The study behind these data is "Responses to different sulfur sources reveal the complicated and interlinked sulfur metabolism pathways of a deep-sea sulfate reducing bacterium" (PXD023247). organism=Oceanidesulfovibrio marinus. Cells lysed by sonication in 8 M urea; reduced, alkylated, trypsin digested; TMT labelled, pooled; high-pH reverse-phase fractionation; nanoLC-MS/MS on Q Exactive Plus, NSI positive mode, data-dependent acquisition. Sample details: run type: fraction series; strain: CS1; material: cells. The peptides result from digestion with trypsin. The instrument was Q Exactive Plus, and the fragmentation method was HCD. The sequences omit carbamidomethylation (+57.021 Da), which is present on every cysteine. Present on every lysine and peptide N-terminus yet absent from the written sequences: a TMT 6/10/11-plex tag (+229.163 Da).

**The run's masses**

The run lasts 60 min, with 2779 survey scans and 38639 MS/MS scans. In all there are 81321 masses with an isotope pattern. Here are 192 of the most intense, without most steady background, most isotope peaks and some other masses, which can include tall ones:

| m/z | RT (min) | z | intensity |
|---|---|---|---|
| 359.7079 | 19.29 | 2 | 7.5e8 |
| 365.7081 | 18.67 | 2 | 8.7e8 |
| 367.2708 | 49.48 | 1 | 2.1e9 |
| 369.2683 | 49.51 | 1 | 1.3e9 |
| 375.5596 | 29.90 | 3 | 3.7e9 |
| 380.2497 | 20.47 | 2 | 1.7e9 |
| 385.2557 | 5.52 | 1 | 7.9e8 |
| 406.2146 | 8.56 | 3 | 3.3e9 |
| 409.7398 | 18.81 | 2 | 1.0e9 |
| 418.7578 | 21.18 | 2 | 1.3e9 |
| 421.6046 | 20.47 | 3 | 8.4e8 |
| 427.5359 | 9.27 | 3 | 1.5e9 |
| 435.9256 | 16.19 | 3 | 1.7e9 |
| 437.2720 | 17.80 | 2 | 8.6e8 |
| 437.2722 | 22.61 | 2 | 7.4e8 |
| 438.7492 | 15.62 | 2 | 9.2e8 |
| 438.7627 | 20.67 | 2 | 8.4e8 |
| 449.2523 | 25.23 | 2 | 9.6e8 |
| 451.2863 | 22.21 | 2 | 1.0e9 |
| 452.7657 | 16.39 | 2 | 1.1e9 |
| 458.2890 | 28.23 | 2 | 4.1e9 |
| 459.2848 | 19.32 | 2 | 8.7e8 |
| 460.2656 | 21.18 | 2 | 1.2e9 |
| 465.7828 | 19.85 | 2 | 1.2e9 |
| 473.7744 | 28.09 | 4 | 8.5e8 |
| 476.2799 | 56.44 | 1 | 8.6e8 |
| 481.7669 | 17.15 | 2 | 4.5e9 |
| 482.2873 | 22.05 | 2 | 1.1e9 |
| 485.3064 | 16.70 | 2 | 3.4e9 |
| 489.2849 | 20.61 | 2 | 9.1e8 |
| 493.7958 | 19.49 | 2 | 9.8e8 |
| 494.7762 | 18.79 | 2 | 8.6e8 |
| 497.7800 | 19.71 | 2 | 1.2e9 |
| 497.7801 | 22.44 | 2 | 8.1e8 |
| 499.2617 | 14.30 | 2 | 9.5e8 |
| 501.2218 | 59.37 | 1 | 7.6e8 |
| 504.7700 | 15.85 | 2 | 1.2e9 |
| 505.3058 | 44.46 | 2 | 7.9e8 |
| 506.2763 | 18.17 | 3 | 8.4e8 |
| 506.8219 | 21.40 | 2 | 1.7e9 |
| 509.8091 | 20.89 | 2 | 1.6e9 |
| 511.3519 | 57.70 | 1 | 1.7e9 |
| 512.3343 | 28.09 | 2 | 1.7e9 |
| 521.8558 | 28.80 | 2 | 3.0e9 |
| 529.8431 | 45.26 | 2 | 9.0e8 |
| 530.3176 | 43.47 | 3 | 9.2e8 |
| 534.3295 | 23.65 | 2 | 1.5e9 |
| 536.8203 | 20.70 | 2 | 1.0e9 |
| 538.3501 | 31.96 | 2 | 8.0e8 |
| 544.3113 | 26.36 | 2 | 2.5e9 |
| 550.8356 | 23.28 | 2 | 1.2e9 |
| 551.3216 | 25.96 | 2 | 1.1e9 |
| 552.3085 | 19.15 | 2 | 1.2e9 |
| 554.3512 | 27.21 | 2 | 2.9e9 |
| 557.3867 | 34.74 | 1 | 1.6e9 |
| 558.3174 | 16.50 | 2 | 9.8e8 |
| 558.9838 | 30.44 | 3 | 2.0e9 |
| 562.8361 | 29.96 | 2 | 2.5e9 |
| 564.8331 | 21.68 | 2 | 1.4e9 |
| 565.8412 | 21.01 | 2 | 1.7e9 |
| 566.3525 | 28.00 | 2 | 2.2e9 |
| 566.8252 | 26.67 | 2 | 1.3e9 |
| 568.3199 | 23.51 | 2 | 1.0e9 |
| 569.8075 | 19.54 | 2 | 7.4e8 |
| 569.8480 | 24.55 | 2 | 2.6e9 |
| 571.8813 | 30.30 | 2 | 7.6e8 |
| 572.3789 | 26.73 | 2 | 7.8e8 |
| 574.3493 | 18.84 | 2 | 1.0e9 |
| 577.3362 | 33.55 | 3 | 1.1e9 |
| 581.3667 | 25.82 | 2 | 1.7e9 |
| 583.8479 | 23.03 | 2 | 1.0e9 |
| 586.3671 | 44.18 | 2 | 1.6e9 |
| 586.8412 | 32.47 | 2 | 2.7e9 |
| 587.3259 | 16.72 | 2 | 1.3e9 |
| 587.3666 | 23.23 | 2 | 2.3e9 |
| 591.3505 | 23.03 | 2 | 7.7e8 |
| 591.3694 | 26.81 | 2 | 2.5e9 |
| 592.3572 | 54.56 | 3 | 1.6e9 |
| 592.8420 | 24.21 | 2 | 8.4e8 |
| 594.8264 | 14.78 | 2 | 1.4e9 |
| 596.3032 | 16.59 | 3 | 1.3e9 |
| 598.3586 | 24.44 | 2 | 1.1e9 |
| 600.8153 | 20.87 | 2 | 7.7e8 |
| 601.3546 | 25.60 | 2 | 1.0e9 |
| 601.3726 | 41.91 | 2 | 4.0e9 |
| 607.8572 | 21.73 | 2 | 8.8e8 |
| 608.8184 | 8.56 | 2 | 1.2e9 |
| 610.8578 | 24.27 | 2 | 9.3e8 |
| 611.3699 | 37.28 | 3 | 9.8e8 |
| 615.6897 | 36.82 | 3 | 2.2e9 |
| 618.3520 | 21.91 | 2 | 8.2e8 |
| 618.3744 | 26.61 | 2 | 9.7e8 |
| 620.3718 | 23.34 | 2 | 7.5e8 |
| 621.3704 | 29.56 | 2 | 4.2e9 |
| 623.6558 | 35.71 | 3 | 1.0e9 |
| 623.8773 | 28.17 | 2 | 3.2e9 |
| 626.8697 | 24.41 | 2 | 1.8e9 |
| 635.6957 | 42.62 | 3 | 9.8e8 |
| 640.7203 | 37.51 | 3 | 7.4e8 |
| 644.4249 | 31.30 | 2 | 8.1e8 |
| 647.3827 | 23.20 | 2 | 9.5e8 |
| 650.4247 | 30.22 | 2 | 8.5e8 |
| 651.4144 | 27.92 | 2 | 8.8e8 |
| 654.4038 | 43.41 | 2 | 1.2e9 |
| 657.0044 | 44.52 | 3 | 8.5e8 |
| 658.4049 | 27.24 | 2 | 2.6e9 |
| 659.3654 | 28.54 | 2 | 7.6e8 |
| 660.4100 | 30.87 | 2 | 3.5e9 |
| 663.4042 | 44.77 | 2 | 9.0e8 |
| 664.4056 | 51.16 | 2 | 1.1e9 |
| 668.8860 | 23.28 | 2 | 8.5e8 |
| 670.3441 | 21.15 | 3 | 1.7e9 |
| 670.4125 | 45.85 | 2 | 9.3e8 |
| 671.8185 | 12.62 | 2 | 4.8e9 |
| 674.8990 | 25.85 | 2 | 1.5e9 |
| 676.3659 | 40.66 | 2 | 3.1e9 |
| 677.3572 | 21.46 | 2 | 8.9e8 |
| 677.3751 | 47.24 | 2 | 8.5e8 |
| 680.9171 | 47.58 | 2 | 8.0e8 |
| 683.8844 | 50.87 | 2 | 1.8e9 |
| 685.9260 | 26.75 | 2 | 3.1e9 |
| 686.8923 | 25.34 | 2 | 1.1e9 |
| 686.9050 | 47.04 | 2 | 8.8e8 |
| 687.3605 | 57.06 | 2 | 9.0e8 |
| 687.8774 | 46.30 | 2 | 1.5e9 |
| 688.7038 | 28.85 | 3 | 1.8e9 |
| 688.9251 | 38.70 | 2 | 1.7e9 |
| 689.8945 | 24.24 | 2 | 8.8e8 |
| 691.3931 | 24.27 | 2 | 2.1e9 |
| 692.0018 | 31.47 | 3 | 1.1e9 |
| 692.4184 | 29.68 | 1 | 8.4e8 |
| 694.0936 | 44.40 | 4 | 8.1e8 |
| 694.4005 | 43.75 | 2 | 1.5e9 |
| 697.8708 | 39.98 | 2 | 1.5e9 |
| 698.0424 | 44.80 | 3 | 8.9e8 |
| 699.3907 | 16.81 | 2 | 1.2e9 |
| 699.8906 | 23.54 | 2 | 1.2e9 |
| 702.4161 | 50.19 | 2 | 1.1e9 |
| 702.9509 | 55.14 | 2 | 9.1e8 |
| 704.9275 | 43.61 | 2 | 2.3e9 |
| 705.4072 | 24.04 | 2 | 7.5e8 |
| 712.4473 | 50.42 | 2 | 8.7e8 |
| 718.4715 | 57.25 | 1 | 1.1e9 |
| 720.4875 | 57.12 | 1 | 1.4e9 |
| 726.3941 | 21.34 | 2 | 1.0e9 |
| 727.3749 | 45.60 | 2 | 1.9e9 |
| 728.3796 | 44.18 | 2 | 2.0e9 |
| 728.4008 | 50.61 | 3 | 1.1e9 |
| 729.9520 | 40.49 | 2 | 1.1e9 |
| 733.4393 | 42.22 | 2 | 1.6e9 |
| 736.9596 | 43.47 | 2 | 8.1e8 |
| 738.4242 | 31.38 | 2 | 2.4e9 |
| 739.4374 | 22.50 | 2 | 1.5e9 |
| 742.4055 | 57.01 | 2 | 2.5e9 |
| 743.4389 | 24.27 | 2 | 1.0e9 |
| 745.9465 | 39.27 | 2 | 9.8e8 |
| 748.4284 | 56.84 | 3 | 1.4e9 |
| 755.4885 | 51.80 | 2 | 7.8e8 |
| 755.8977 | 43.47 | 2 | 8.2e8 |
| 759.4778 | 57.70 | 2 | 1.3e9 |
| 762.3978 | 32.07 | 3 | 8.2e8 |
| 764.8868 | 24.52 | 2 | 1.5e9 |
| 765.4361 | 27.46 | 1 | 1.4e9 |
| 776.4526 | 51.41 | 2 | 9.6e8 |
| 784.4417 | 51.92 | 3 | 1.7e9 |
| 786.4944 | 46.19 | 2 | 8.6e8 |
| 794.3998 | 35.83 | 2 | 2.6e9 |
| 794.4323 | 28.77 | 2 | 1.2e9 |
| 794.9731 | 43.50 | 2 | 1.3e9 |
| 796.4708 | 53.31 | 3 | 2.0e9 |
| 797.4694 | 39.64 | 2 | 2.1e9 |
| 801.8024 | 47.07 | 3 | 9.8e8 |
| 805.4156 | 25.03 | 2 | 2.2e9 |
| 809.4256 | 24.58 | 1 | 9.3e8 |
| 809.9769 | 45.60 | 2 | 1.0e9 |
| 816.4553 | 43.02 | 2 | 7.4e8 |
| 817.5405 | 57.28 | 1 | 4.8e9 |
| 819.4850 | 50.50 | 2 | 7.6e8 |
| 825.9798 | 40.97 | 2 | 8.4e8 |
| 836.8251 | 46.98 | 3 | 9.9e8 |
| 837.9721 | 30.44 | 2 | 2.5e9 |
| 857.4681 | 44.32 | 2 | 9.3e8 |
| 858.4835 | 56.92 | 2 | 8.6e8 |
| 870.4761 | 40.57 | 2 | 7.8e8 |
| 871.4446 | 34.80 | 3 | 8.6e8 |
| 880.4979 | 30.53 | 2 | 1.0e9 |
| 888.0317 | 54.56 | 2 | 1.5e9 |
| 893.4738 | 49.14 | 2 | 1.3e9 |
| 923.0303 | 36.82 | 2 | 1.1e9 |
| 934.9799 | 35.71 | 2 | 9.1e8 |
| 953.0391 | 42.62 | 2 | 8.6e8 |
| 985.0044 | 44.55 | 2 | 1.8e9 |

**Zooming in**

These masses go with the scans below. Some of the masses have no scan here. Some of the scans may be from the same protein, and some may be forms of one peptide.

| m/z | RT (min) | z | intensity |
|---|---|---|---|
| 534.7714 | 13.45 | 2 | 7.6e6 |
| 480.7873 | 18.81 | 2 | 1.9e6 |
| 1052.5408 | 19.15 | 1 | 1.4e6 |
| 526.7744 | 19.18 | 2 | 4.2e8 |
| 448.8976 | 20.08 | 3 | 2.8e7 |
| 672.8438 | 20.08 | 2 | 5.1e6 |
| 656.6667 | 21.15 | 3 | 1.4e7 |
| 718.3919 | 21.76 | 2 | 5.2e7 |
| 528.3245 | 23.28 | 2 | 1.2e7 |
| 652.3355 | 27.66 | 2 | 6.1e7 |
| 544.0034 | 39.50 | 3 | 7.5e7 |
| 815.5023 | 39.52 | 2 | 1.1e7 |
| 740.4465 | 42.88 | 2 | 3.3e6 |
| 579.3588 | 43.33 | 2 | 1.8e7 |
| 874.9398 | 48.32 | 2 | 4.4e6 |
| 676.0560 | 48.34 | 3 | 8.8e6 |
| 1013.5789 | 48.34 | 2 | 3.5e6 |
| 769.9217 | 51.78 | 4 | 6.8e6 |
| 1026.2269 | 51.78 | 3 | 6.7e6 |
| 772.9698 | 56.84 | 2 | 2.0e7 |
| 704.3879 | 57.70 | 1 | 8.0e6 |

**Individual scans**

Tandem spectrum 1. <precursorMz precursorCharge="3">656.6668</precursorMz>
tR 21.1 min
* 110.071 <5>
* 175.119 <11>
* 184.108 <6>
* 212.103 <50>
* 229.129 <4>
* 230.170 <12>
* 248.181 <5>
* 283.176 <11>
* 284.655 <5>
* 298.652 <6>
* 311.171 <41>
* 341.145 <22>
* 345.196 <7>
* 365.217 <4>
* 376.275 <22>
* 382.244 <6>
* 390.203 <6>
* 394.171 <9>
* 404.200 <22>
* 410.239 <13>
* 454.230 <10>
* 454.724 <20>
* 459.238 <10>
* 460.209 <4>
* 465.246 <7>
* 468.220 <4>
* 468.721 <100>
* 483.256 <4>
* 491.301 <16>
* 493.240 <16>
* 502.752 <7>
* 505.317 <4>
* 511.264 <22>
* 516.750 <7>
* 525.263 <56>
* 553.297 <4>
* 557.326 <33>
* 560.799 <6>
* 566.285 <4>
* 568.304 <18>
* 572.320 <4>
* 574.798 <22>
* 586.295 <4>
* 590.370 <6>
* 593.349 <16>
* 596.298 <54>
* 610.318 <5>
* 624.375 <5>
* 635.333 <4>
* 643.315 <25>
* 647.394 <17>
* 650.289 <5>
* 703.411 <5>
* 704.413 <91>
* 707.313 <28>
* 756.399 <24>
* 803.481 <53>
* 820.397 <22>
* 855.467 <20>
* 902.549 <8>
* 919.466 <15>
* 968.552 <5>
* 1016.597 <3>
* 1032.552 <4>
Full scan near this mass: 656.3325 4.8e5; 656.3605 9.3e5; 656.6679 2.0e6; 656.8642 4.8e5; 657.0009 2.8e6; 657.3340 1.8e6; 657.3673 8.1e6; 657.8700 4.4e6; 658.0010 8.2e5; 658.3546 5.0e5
Assignment: DNHPNEIVLGGEM[Oxidation]AAR
Confidence: high, 99%
Annotated peaks: imm(H) (110.071), y1 (175.119), y2-NH3 (229.129), intact tag (230.170), b3++ (298.652), PNE internal (341.145), b1 (345.196), b5++ (404.200), PNEI internal (454.230), b2 (459.238), b6-NH3++ (460.209), b6++ (468.721), b7-NH3++ (516.750), b7++ (525.263), PNEIV internal (553.297), b8-NH3++ (566.285), a3 (568.304), b8++ (574.798), y6-CH4SO (586.295), b3 (596.298), precursor-CH4SO+++ (635.333), y7-CH4SO (643.315), y6 (650.289), y7 (707.313), y8-CH4SO (756.399), y8 (820.397), y9-CH4SO (855.467), y9 (919.466), y10-CH4SO (968.552), y10 (1032.552)

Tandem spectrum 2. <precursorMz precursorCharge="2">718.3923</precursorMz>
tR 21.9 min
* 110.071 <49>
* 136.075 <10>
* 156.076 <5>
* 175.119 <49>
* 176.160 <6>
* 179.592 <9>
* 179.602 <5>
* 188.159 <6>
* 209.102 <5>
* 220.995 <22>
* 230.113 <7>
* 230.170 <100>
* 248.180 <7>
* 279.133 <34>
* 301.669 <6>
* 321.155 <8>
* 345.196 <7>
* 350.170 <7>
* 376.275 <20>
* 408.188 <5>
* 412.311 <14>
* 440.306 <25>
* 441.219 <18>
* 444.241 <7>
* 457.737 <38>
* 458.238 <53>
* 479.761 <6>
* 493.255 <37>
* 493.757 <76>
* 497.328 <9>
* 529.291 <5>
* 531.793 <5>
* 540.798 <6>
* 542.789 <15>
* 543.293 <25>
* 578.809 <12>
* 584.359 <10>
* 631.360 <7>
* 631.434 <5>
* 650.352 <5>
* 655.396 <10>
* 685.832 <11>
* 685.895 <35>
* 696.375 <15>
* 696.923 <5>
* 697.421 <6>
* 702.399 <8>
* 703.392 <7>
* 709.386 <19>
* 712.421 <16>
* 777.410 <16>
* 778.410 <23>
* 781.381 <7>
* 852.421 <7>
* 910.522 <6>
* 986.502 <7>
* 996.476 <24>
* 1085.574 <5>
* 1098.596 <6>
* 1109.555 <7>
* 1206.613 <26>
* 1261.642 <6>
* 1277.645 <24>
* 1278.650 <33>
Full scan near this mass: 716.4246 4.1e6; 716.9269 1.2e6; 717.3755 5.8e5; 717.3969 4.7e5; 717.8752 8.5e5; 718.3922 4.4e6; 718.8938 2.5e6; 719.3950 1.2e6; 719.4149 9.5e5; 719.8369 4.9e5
Assignment: PIGSAGPTTSYR
Confidence: high, 99%
Annotated peaks: imm(Y) (136.075), y1 (175.119), intact tag (230.170), y2-NH3 (321.155), y3-NH3 (408.188), a2 (412.311), b2 (440.306), b3 (497.328), b4 (584.359), b5 (655.396), precursor-H2O++ (709.386), b6 (712.421), y7 (781.381), y8 (852.421), b8 (910.522), y10 (996.476), b10 (1098.596), y11 (1109.555)

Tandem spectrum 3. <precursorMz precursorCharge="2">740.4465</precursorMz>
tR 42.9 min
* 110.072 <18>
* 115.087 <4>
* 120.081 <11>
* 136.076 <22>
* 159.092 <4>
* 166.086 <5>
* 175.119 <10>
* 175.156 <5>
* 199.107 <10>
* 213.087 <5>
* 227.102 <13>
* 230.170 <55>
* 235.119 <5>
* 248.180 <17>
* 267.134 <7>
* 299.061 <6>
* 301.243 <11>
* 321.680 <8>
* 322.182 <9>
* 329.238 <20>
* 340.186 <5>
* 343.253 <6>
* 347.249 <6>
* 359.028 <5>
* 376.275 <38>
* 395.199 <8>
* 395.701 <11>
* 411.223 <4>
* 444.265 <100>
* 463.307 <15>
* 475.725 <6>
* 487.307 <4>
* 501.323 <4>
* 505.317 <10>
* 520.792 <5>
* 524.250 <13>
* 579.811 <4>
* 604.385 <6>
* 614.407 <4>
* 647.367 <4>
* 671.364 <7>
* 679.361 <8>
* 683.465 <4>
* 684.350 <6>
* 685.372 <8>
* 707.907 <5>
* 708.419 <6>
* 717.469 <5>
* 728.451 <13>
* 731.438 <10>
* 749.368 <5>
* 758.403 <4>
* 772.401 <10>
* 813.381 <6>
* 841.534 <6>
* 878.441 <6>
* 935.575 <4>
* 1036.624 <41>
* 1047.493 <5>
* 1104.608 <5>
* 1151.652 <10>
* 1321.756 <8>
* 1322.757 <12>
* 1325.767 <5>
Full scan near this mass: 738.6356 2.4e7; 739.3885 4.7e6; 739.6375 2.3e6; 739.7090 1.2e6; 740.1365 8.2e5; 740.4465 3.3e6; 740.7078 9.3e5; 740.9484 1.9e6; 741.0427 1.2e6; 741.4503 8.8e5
Assignment: VN[Deamidated]TAFLVEK
Confidence: high, 99%
Annotated peaks: imm(F) (120.081), intact tag (230.170), a1 (301.243), b1 (329.238), y1 (376.275), b2 (444.265), y2-H2O (487.307), y2 (505.317), y3 (604.385), y4 (717.469), precursor-H2O++ (731.438), y6 (935.575), y7 (1036.624), b8 (1104.608), y8 (1151.652)

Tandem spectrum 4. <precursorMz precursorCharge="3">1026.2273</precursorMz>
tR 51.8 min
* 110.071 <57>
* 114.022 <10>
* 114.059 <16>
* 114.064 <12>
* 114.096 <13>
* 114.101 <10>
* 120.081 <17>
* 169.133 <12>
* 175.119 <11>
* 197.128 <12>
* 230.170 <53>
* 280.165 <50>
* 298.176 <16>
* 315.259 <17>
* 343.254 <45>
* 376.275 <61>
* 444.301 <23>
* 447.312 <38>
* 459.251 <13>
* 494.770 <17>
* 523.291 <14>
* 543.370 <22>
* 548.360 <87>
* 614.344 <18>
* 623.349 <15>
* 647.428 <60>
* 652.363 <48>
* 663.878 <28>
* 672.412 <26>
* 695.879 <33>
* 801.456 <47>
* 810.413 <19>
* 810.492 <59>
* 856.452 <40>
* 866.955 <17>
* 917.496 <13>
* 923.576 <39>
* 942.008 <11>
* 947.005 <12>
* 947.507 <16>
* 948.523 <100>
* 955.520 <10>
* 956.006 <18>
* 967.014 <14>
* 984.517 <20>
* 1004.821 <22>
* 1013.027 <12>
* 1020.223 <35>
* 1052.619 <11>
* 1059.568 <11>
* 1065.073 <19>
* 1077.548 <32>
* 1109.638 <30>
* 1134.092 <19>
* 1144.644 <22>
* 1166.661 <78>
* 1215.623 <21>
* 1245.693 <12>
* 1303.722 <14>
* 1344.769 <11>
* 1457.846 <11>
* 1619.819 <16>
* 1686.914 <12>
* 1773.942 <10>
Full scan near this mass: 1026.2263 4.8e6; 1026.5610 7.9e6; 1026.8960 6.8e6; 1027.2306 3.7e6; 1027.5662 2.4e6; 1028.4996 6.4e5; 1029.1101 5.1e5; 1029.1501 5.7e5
Assignment: LTVEEFPVTVINDSHGGELYVTAK
Confidence: high, 99%
Annotated peaks: imm(H) (110.071), imm(F) (120.081), PV-CO internal (169.133), PV internal (197.128), intact tag (230.170), PVT-H2O internal (280.165), PVT internal (298.176), a1 (315.259), b1 (343.254), y1 (376.275), b2 (444.301), y2 (447.312), b3 (543.370), y3 (548.360), y4 (647.428), y10++ (652.363), b4 (672.412), y11++ (695.879), b5 (801.456), y13++ (810.413), y5 (810.492), y14++ (866.955), y6 (923.576), b15-H2O++ (947.005), b15-H2O++ iso1 (947.507), b6 (948.523), b15++ (956.006), y16++ (967.014), b16++ (984.517), b17++ (1013.027), precursor-H2O+++ (1020.223), y7 (1052.619), y18++ (1065.073), b18++ (1077.548), y8 (1109.638), b19++ (1134.092), b8 (1144.644), y9 (1166.661), b20++ (1215.623), b9 (1245.693), y10 (1303.722), b10 (1344.769), b11 (1457.846), y13 (1619.819), b13 (1686.914), b14 (1773.942)

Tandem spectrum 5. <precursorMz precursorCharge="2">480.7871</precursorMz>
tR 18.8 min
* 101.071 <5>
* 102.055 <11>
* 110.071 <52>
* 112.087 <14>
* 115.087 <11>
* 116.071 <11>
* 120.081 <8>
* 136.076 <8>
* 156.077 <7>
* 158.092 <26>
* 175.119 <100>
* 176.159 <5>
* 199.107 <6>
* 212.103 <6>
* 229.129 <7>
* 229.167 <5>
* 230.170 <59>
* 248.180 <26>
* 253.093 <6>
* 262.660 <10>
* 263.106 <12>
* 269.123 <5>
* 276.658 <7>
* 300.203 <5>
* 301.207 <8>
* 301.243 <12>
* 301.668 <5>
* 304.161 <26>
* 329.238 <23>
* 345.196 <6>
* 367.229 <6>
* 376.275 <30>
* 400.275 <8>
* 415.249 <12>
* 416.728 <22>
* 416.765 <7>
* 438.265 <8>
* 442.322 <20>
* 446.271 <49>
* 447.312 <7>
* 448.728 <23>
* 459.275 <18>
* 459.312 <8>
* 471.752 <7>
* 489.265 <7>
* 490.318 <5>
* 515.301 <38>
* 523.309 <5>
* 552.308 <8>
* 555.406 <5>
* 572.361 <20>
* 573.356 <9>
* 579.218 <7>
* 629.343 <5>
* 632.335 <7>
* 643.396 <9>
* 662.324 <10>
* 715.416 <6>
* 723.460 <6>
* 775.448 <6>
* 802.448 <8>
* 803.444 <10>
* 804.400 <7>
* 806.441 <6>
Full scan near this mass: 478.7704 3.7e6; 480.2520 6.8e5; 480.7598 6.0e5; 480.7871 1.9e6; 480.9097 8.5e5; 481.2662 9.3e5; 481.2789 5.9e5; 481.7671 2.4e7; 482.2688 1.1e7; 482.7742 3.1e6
Assignment: VAN[Deamidated]LSAR
Confidence: high, 98%
Annotated peaks: imm(R-NH3) (112.087), y1-NH3 (158.092), y1 (175.119), y2-NH3 (229.129), intact tag (230.170), a1 (301.243), b1 (329.238), b2 (400.275), y4 (446.271), b3 (515.301), y6 (632.335), b5 (715.416)

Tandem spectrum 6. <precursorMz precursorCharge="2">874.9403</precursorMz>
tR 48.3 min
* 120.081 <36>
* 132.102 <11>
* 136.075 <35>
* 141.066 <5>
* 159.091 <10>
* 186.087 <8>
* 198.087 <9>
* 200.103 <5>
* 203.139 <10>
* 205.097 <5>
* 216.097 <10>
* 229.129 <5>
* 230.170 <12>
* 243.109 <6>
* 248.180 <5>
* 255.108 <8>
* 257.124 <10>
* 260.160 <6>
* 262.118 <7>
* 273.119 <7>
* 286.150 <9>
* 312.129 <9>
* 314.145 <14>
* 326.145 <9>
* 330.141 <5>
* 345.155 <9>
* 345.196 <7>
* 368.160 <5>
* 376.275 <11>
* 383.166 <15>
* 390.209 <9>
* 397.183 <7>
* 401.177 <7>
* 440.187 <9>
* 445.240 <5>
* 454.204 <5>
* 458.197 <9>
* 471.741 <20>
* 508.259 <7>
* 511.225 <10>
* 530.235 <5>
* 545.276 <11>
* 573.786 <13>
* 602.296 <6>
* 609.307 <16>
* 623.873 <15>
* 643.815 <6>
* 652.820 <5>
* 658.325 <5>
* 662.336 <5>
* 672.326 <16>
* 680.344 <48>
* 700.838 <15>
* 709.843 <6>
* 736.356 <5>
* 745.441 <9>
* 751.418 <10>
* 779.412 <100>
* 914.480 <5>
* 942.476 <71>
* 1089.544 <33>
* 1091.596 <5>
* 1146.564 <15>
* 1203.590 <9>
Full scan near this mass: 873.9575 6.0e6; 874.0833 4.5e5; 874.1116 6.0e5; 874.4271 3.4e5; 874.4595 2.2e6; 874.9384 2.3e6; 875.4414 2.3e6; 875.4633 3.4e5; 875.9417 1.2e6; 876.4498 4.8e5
Assignment: DYTAVYFGGTGGAGAL
Confidence: high, 99%
Annotated peaks: imm(F) (120.081), y1 (132.102), imm(Y) (136.075), GGA internal (186.087), GGT-H2O internal (198.087), AGA internal (200.103), y2 (203.139), FG internal (205.097), GGT internal (216.097), intact tag (230.170), GGAG internal (243.109), GAGA internal (257.124), y3 (260.160), FGG internal (262.118), GGTG internal (273.119), b1 (345.196), YFG internal (368.160), y6 (445.240), b2 (508.259), b3 (609.307), b4-H2O (662.336), b4 (680.344), a5 (751.418), b5 (779.412), a6 (914.480), b6 (942.476), b7 (1089.544), b8 (1146.564), b9 (1203.590)

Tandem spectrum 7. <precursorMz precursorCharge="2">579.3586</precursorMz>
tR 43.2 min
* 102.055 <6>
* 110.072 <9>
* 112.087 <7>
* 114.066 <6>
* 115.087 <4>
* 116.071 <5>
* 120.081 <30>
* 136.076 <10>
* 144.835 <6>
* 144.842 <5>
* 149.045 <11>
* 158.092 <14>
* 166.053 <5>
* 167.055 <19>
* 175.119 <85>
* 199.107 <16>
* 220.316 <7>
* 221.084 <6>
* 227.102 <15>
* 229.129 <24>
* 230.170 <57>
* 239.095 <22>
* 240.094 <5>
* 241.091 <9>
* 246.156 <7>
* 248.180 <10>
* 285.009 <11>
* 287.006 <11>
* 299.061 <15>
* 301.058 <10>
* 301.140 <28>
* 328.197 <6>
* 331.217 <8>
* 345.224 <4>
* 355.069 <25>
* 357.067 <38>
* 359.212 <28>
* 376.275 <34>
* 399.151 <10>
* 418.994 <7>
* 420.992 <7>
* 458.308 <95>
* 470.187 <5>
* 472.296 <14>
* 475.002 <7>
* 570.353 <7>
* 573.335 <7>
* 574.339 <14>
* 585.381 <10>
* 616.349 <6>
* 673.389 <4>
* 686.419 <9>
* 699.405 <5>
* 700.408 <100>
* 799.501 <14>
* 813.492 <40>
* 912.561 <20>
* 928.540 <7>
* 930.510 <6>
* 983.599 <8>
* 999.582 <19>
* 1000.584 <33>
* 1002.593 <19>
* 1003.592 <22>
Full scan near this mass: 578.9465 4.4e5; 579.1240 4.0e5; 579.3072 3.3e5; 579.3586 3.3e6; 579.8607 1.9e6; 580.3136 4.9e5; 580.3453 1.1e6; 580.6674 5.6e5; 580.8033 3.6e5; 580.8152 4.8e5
Assignment: EILDIVAR
Confidence: high, 99%
Annotated peaks: imm(E) (102.055), imm(R-NH3) (112.087), y1-NH3 (158.092), y1 (175.119), y2-NH3 (229.129), intact tag (230.170), y2 (246.156), y3-NH3 (328.197), a1 (331.217), y3 (345.224), b1 (359.212), y4 (458.308), b2 (472.296), precursor-H2O++ (570.353), y5 (573.335), b3 (585.381), y6 (686.419), b4 (700.408), y7 (799.501), b5 (813.492), b6 (912.561), b7 (983.599)

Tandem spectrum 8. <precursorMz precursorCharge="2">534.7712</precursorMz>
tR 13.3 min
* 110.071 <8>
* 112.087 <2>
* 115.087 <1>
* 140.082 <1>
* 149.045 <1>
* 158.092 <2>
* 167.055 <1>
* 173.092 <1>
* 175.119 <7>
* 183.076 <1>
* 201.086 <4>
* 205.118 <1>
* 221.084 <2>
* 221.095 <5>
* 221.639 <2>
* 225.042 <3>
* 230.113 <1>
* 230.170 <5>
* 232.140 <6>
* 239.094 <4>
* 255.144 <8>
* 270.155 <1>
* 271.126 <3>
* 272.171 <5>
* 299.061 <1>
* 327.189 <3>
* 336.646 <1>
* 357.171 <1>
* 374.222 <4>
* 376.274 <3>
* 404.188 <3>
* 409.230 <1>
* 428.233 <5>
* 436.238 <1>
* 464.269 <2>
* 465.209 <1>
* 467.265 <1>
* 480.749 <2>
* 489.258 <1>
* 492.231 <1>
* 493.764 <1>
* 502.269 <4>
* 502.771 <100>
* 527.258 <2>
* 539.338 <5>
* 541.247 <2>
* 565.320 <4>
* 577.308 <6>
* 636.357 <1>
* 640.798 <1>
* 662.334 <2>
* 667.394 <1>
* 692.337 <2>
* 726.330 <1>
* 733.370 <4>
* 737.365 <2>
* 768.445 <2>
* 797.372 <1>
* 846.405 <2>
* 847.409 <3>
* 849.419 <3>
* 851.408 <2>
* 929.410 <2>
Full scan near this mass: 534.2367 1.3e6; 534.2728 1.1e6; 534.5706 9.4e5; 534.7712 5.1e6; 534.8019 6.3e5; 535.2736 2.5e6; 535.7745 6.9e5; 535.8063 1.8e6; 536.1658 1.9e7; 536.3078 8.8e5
Assignment: M[Oxidation]DAYAPR
Confidence: fairly high, 90%
Annotated peaks: imm(R-NH3) (112.087), y1-NH3 (158.092), y1 (175.119), intact tag (230.170), y2-NH3 (255.144), y2 (272.171), b2-CH4SO (428.233), b2 (492.231), precursor-CH4SO++ (502.771), y5 (577.308), b4-CH4SO (662.334), y6 (692.337), b4 (726.330), b5-CH4SO (733.370), b5 (797.372)
Likely also present: SFASDNNAGVHPR, 3+, precursor 534.27. Ions: y3 (409.230), b2 (464.269), y5 (565.320), y6 (636.357), b5 (737.365), b6 (851.408)

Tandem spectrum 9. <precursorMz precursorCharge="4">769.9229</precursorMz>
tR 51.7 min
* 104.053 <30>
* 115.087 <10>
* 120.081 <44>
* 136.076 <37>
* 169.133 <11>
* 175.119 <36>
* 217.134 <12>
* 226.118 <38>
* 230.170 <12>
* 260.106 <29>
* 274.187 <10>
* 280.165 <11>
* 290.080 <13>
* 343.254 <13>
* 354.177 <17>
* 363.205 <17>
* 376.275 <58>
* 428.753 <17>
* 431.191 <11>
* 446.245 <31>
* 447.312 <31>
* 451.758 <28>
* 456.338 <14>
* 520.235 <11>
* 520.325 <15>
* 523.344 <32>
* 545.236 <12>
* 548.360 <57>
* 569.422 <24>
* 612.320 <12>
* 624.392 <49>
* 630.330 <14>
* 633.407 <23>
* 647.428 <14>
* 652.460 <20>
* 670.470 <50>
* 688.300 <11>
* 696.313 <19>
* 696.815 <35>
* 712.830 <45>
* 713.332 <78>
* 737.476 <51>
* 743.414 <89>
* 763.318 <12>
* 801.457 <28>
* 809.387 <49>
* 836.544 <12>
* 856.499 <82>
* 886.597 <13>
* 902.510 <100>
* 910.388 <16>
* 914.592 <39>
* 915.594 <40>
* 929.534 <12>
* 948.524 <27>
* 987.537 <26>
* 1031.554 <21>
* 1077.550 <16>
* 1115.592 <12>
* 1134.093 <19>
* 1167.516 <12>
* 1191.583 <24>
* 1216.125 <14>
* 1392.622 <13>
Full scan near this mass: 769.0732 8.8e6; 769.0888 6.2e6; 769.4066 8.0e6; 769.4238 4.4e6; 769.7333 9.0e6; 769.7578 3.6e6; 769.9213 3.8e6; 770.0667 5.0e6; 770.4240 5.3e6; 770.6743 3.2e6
Same neutral mass as scan 4, at another charge and at about the same time. Shared peaks include scan 4's b5, b6, b18++, b19++, y1, y2, y3 and y4.
Assignment: LTVEEFPVTVINDSHGGELYVTAK
Confidence: fairly high, 90%
Annotated peaks: imm(F) (120.081), imm(Y) (136.076), intact tag (230.170), b1 (343.254), y1 (376.275), y2 (447.312), y3 (548.360), y4 (647.428), b5 (801.457), b6 (948.524), b18++ (1077.550), b19++ (1134.093)

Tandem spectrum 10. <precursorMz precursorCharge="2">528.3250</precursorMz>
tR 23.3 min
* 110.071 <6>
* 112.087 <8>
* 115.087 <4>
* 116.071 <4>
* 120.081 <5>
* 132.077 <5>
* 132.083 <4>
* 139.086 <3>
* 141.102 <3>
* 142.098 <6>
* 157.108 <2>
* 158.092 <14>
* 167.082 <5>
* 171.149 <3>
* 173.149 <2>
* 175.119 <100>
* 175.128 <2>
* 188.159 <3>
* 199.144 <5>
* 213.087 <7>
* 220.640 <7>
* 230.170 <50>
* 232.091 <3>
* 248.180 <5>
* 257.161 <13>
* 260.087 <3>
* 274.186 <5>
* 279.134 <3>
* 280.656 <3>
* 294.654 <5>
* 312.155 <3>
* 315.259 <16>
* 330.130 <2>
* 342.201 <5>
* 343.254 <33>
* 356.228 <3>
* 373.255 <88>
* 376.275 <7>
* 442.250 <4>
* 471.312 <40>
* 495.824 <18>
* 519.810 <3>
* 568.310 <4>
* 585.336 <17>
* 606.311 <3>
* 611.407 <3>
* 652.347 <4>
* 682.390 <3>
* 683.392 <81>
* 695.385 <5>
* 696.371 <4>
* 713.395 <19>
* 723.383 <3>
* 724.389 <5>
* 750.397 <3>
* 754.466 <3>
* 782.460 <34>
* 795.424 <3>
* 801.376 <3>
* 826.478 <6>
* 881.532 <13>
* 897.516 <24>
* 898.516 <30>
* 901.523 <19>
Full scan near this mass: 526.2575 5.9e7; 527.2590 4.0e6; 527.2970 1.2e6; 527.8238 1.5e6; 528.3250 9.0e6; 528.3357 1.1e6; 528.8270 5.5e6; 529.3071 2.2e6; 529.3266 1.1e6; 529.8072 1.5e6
Assignment: IQPDVVR
Confidence: fairly high, 95%
Annotated peaks: imm(R-NH3) (112.087), y1-H2O (157.108), y1-NH3 (158.092), VV-CO internal (171.149), y1 (175.119), VV internal (199.144), PD internal (213.087), intact tag (230.170), y2-NH3 (257.161), y2 (274.186), PDV internal (312.155), a1 (315.259), b1 (343.254), y3-NH3 (356.228), y3 (373.255), b2 (471.312), precursor-NH3++ (519.810), y5-NH3 (568.310), y5 (585.336), b4 (683.392), y6-H2O (695.385), y6-NH3 (696.371), y6 (713.395), a5 (754.466), b5 (782.460), b6 (881.532)

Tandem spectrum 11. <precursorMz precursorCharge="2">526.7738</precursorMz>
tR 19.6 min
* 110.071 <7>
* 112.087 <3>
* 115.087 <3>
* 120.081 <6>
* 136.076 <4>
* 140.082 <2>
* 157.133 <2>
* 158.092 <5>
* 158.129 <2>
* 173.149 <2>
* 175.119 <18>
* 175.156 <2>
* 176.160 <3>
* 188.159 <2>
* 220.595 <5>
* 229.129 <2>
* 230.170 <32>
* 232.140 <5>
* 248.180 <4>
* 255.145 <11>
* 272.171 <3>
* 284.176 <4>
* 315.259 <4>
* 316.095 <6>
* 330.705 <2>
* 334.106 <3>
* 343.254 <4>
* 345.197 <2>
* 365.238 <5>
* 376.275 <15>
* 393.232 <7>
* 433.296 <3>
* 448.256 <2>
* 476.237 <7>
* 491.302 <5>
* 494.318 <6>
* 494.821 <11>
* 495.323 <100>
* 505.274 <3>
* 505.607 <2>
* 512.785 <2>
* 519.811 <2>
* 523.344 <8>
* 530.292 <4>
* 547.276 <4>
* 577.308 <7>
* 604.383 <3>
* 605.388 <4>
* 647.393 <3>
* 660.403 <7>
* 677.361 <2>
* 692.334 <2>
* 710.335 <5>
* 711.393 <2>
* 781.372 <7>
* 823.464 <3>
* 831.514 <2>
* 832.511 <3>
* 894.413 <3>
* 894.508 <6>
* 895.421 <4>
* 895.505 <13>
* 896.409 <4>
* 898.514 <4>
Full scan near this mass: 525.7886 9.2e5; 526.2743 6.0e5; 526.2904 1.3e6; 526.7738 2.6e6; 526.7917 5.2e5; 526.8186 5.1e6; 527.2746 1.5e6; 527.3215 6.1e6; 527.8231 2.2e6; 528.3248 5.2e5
Against scan 8, the neutral mass is about 15.99 Da lighter. The peaks in common include that scan's y1, y2, y5 and y6. Shifted by that mass: scan 8's b2 to 476.237, b4 to 710.335, b5 to 781.372.
Assignment: MDAYAPR
Confidence: high, 99%
Annotated peaks: imm(R-NH3) (112.087), imm(Y) (136.076), y1-NH3 (158.092), y1 (175.119), intact tag (230.170), y2-NH3 (255.145), y2 (272.171), b2 (476.237), b3 (547.276), y5 (577.308), y6 (692.334), b4 (710.335), b5 (781.372)

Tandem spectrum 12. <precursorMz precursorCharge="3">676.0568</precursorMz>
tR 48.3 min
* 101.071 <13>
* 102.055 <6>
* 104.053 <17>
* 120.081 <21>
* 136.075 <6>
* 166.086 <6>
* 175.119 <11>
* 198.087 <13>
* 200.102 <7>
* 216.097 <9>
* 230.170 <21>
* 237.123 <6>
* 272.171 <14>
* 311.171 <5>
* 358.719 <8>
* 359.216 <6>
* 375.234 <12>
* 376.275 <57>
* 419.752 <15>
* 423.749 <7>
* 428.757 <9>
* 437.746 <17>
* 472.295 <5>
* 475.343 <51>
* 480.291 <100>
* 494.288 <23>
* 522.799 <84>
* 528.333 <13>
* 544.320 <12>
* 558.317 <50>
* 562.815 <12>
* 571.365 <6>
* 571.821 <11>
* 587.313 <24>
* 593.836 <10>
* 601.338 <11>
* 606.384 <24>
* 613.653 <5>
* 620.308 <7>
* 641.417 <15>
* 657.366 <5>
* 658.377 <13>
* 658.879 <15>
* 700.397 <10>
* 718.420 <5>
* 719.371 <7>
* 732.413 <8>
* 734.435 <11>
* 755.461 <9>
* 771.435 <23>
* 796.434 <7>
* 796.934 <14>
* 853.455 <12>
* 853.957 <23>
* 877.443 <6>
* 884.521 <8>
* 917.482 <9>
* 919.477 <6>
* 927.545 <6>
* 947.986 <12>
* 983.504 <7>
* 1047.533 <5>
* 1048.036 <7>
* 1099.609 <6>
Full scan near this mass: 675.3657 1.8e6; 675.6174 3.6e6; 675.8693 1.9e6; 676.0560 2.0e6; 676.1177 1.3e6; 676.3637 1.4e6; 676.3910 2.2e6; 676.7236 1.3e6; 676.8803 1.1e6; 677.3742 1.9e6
Assignment: NLALNTANTLALPDSLR
Confidence: fairly high, 90%
Annotated peaks: y1 (175.119), intact tag (230.170), y4-NH3++ (237.123), y3 (375.234), b3 (528.333), y5 (587.313), b4 (641.417), y6 (700.397), b5 (755.461), y7 (771.435), y8 (884.521), b7 (927.545), y10 (1099.609)

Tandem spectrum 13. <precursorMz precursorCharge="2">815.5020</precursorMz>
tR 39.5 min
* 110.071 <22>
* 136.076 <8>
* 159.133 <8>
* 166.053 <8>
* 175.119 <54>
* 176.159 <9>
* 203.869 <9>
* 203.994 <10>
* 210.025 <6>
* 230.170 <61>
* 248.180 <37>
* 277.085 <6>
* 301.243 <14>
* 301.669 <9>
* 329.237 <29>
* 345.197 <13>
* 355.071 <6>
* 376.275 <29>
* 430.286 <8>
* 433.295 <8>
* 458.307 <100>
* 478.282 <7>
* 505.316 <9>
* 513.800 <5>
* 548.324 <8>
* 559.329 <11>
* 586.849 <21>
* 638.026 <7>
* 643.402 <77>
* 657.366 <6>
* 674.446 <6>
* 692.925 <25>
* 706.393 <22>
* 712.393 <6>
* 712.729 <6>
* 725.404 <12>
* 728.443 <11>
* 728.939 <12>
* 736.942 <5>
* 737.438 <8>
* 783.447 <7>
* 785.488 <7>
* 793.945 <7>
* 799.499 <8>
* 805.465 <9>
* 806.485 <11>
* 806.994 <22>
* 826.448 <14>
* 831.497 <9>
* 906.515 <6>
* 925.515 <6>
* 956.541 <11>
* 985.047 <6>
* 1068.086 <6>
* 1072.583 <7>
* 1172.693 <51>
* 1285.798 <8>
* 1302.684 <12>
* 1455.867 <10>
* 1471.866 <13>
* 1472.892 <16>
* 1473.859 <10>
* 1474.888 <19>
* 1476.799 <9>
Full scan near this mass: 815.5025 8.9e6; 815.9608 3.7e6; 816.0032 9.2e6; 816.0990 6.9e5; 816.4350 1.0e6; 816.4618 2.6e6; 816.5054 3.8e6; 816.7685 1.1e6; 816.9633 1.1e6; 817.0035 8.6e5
Against scan 7, the neutral mass is about 472.29 Da heavier. Recurring here: scan 7's y1, y4 and y7. Moved by the same mass: that scan's b1 to 831.497 (b3 here), b4 to 1172.693 (b6 here), b7 to 1455.867 (b9 here).
Assignment: DKEILDIVAR
Confidence: high, 99%
Annotated peaks: y1 (175.119), intact tag (230.170), b1 (345.197), y4 (458.307), b6++ (586.849), b8++ (692.925), b9++ (728.443), b9++ iso1 (728.939), y7 (799.499), precursor-NH3++ (806.994), b3 (831.497), b6 (1172.693), b9 (1455.867)

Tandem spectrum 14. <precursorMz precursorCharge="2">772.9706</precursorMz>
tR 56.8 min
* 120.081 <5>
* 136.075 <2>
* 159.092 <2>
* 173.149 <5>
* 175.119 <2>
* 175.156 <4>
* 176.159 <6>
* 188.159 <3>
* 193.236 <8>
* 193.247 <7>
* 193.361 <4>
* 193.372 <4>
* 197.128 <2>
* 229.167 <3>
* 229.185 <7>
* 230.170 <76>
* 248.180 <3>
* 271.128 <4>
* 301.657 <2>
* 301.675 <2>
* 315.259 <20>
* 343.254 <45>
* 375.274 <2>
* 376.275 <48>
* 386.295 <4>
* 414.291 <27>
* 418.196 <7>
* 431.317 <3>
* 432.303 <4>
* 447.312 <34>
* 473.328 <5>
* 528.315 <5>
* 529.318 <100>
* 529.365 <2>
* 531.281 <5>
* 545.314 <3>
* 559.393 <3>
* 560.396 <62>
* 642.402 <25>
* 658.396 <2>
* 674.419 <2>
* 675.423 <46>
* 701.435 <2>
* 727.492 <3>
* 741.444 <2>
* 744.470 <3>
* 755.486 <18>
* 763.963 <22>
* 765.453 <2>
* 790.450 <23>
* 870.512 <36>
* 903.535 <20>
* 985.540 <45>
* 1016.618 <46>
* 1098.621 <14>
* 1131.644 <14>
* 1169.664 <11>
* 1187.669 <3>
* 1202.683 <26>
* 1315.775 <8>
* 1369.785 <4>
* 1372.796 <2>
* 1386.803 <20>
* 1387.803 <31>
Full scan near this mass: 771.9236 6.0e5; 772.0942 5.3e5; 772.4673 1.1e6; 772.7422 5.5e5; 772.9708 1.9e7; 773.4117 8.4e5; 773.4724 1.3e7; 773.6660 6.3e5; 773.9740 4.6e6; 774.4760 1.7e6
Assignment: LADLLDDIAK
Confidence: high, 99%
Annotated peaks: intact tag (230.170), a1 (315.259), b1 (343.254), y1 (376.275), a2 (386.295), b2 (414.291), y2 (447.312), b3 (529.318), y3 (560.396), b4 (642.402), y4-NH3 (658.396), y4 (675.423), a5 (727.492), b5 (755.486), precursor-H2O++ (763.963), y5 (790.450), b6 (870.512), y6 (903.535), b7 (985.540), y7 (1016.618), b8 (1098.621), y8 (1131.644), b9 (1169.664), y9 (1202.683)

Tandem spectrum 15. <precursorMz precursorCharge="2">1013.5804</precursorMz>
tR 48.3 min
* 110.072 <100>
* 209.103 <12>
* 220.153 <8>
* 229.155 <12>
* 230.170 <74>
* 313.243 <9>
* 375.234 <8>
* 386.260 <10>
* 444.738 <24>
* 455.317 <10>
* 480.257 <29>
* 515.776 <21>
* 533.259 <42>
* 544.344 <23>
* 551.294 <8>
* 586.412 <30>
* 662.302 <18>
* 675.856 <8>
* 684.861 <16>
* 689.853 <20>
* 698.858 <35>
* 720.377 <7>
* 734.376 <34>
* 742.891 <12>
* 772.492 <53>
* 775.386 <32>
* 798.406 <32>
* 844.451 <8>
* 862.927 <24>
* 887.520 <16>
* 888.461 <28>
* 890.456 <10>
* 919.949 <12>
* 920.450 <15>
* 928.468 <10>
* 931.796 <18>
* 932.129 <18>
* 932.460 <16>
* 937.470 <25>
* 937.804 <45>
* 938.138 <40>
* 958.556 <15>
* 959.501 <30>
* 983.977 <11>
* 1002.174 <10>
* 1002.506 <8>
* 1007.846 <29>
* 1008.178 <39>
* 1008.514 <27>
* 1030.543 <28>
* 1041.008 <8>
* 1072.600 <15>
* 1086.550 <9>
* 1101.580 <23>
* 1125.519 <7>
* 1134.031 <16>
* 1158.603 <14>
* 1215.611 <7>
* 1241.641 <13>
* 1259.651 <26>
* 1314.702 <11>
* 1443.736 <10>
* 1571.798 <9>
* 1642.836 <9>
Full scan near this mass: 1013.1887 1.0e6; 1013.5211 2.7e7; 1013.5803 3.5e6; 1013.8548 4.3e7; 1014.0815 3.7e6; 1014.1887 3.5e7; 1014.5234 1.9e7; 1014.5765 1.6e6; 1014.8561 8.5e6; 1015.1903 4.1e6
Assignment: NLALNTANTLALPDSLR
Confidence: low, 60%
Annotated peaks: intact tag (230.170), y3 (375.234), y13-NH3++ (684.861)

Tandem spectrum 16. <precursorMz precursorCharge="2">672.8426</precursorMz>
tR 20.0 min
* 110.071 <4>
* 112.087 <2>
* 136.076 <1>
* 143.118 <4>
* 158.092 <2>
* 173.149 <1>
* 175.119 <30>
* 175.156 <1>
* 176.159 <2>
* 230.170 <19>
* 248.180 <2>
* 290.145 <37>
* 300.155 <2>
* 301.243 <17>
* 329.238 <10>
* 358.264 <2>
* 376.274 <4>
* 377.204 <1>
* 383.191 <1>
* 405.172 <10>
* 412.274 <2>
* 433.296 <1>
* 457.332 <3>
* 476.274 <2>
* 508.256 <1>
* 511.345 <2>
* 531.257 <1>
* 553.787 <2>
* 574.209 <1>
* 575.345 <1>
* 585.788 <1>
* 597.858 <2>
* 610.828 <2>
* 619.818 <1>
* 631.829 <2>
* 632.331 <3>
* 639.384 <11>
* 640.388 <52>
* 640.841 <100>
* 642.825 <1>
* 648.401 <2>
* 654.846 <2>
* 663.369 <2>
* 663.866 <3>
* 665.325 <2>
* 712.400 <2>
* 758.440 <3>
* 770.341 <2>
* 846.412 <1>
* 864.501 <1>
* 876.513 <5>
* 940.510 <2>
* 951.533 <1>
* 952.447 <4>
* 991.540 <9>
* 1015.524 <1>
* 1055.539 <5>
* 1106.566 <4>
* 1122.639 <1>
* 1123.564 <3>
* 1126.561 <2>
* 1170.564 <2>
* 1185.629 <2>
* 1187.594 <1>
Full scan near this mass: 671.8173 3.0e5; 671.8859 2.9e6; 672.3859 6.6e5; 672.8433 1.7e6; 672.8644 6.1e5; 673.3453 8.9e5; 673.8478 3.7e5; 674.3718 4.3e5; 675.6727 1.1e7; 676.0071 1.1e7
Assignment: VM[Oxidation]VHLDDDR
Confidence: high, 99%
Annotated peaks: imm(H) (110.071), imm(R-NH3) (112.087), y1-NH3 (158.092), y1 (175.119), intact tag (230.170), y2 (290.145), a1 (301.243), b1 (329.238), y3 (405.172), b2-CH4SO (412.274), b2 (476.274), b3-CH4SO (511.345), b3 (575.345), b8++ (585.788), precursor-CH4SO++ (640.841), b4-CH4SO (648.401), b4 (712.400), y6 (770.341), b6-CH4SO (876.513), b6 (940.510), y8-CH4SO (952.447), b7-CH4SO (991.540), b7 (1055.539), b8-CH4SO (1106.566), b8 (1170.564)

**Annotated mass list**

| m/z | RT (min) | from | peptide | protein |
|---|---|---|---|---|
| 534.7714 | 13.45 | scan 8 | M[Oxidation]DAYAPR | Fe-S-containing hydro-lyase (A0A6P1ZCN0) |
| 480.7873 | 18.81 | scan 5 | VAN[Deamidated]LSAR | quinolinate synthase (A0A6P1ZJ89) |
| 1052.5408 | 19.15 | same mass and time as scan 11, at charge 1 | MDAYAPR | Fe-S-containing hydro-lyase (A0A6P1ZCN0) |
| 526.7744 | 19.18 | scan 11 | MDAYAPR | Fe-S-containing hydro-lyase (A0A6P1ZCN0) |
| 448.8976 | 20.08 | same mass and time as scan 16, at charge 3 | VM[Oxidation]VHLDDDR | Ferrous iron transport protein A (A0ABX6NEL6) |
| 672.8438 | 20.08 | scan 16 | VM[Oxidation]VHLDDDR | Ferrous iron transport protein A (A0ABX6NEL6) |
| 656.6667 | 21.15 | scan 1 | DNHPNEIVLGGEM[Oxidation]AAR | Ferrous iron transport protein A (A0ABX6NEL6) |
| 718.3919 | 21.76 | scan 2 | PIGSAGPTTSYR | Fe-S-containing hydro-lyase (A0A6P1ZCN0) |
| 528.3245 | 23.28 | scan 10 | IQPDVVR | quinolinate synthase (A0A6P1ZJ89) |
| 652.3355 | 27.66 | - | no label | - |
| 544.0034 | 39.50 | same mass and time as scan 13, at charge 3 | DKEILDIVAR | Class II aldolase/adducin N-terminal domain-containing protein (A0ABX6NKY1) |
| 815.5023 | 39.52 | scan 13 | DKEILDIVAR | Class II aldolase/adducin N-terminal domain-containing protein (A0ABX6NKY1) |
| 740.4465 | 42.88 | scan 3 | VN[Deamidated]TAFLVEK | Ferrous iron transport protein A (A0ABX6NEL6) |
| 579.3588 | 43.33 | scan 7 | EILDIVAR | Class II aldolase/adducin N-terminal domain-containing protein (A0ABX6NKY1) |
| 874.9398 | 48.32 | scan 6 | DYTAVYFGGTGGAGAL | Fe-S-containing hydro-lyase (A0A6P1ZCN0) |
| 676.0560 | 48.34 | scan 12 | NLALNTANTLALPDSLR | quinolinate synthase (A0A6P1ZJ89) |
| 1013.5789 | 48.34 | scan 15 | NLALNTANTLALPDSLR (uncertain) | quinolinate synthase (A0A6P1ZJ89), if the peptide is right |
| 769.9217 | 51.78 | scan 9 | LTVEEFPVTVINDSHGGELYVTAK | Fe-S-containing hydro-lyase (A0A6P1ZCN0) |
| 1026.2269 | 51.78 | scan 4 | LTVEEFPVTVINDSHGGELYVTAK | Fe-S-containing hydro-lyase (A0A6P1ZCN0) |
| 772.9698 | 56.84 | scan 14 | LADLLDDIAK | quinolinate synthase (A0A6P1ZJ89) |
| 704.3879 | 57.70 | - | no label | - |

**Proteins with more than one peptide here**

- Scans 1, 3 and 16: 3 peptides of Ferrous iron transport protein A (E8L03_08720, A0ABX6NEL6). These scans cover residues 62-86 and 177-185 of its 251 residues.
- Scans 2, 4, 6, 8, 9 and 11: 4 peptides of Fe-S-containing hydro-lyase (DQK91_19505, A0A6P1ZCN0). These scans cover residues 73-91, 116-131 and 155-178 of its 179 residues.
- Scans 5, 10, 12 and 14: 4 peptides of quinolinate synthase (DQK91_05575, A0A6P1ZJ89). These scans cover residues 48-54, 162-178, 190-196 and 308-317 of its 352 residues. Scan 15 may belong here too.
- Scans 7 and 13: 2 peptides of Class II aldolase/adducin N-terminal domain-containing protein (E8L03_15680, A0ABX6NKY1). These scans cover residues 237-246 of its 354 residues.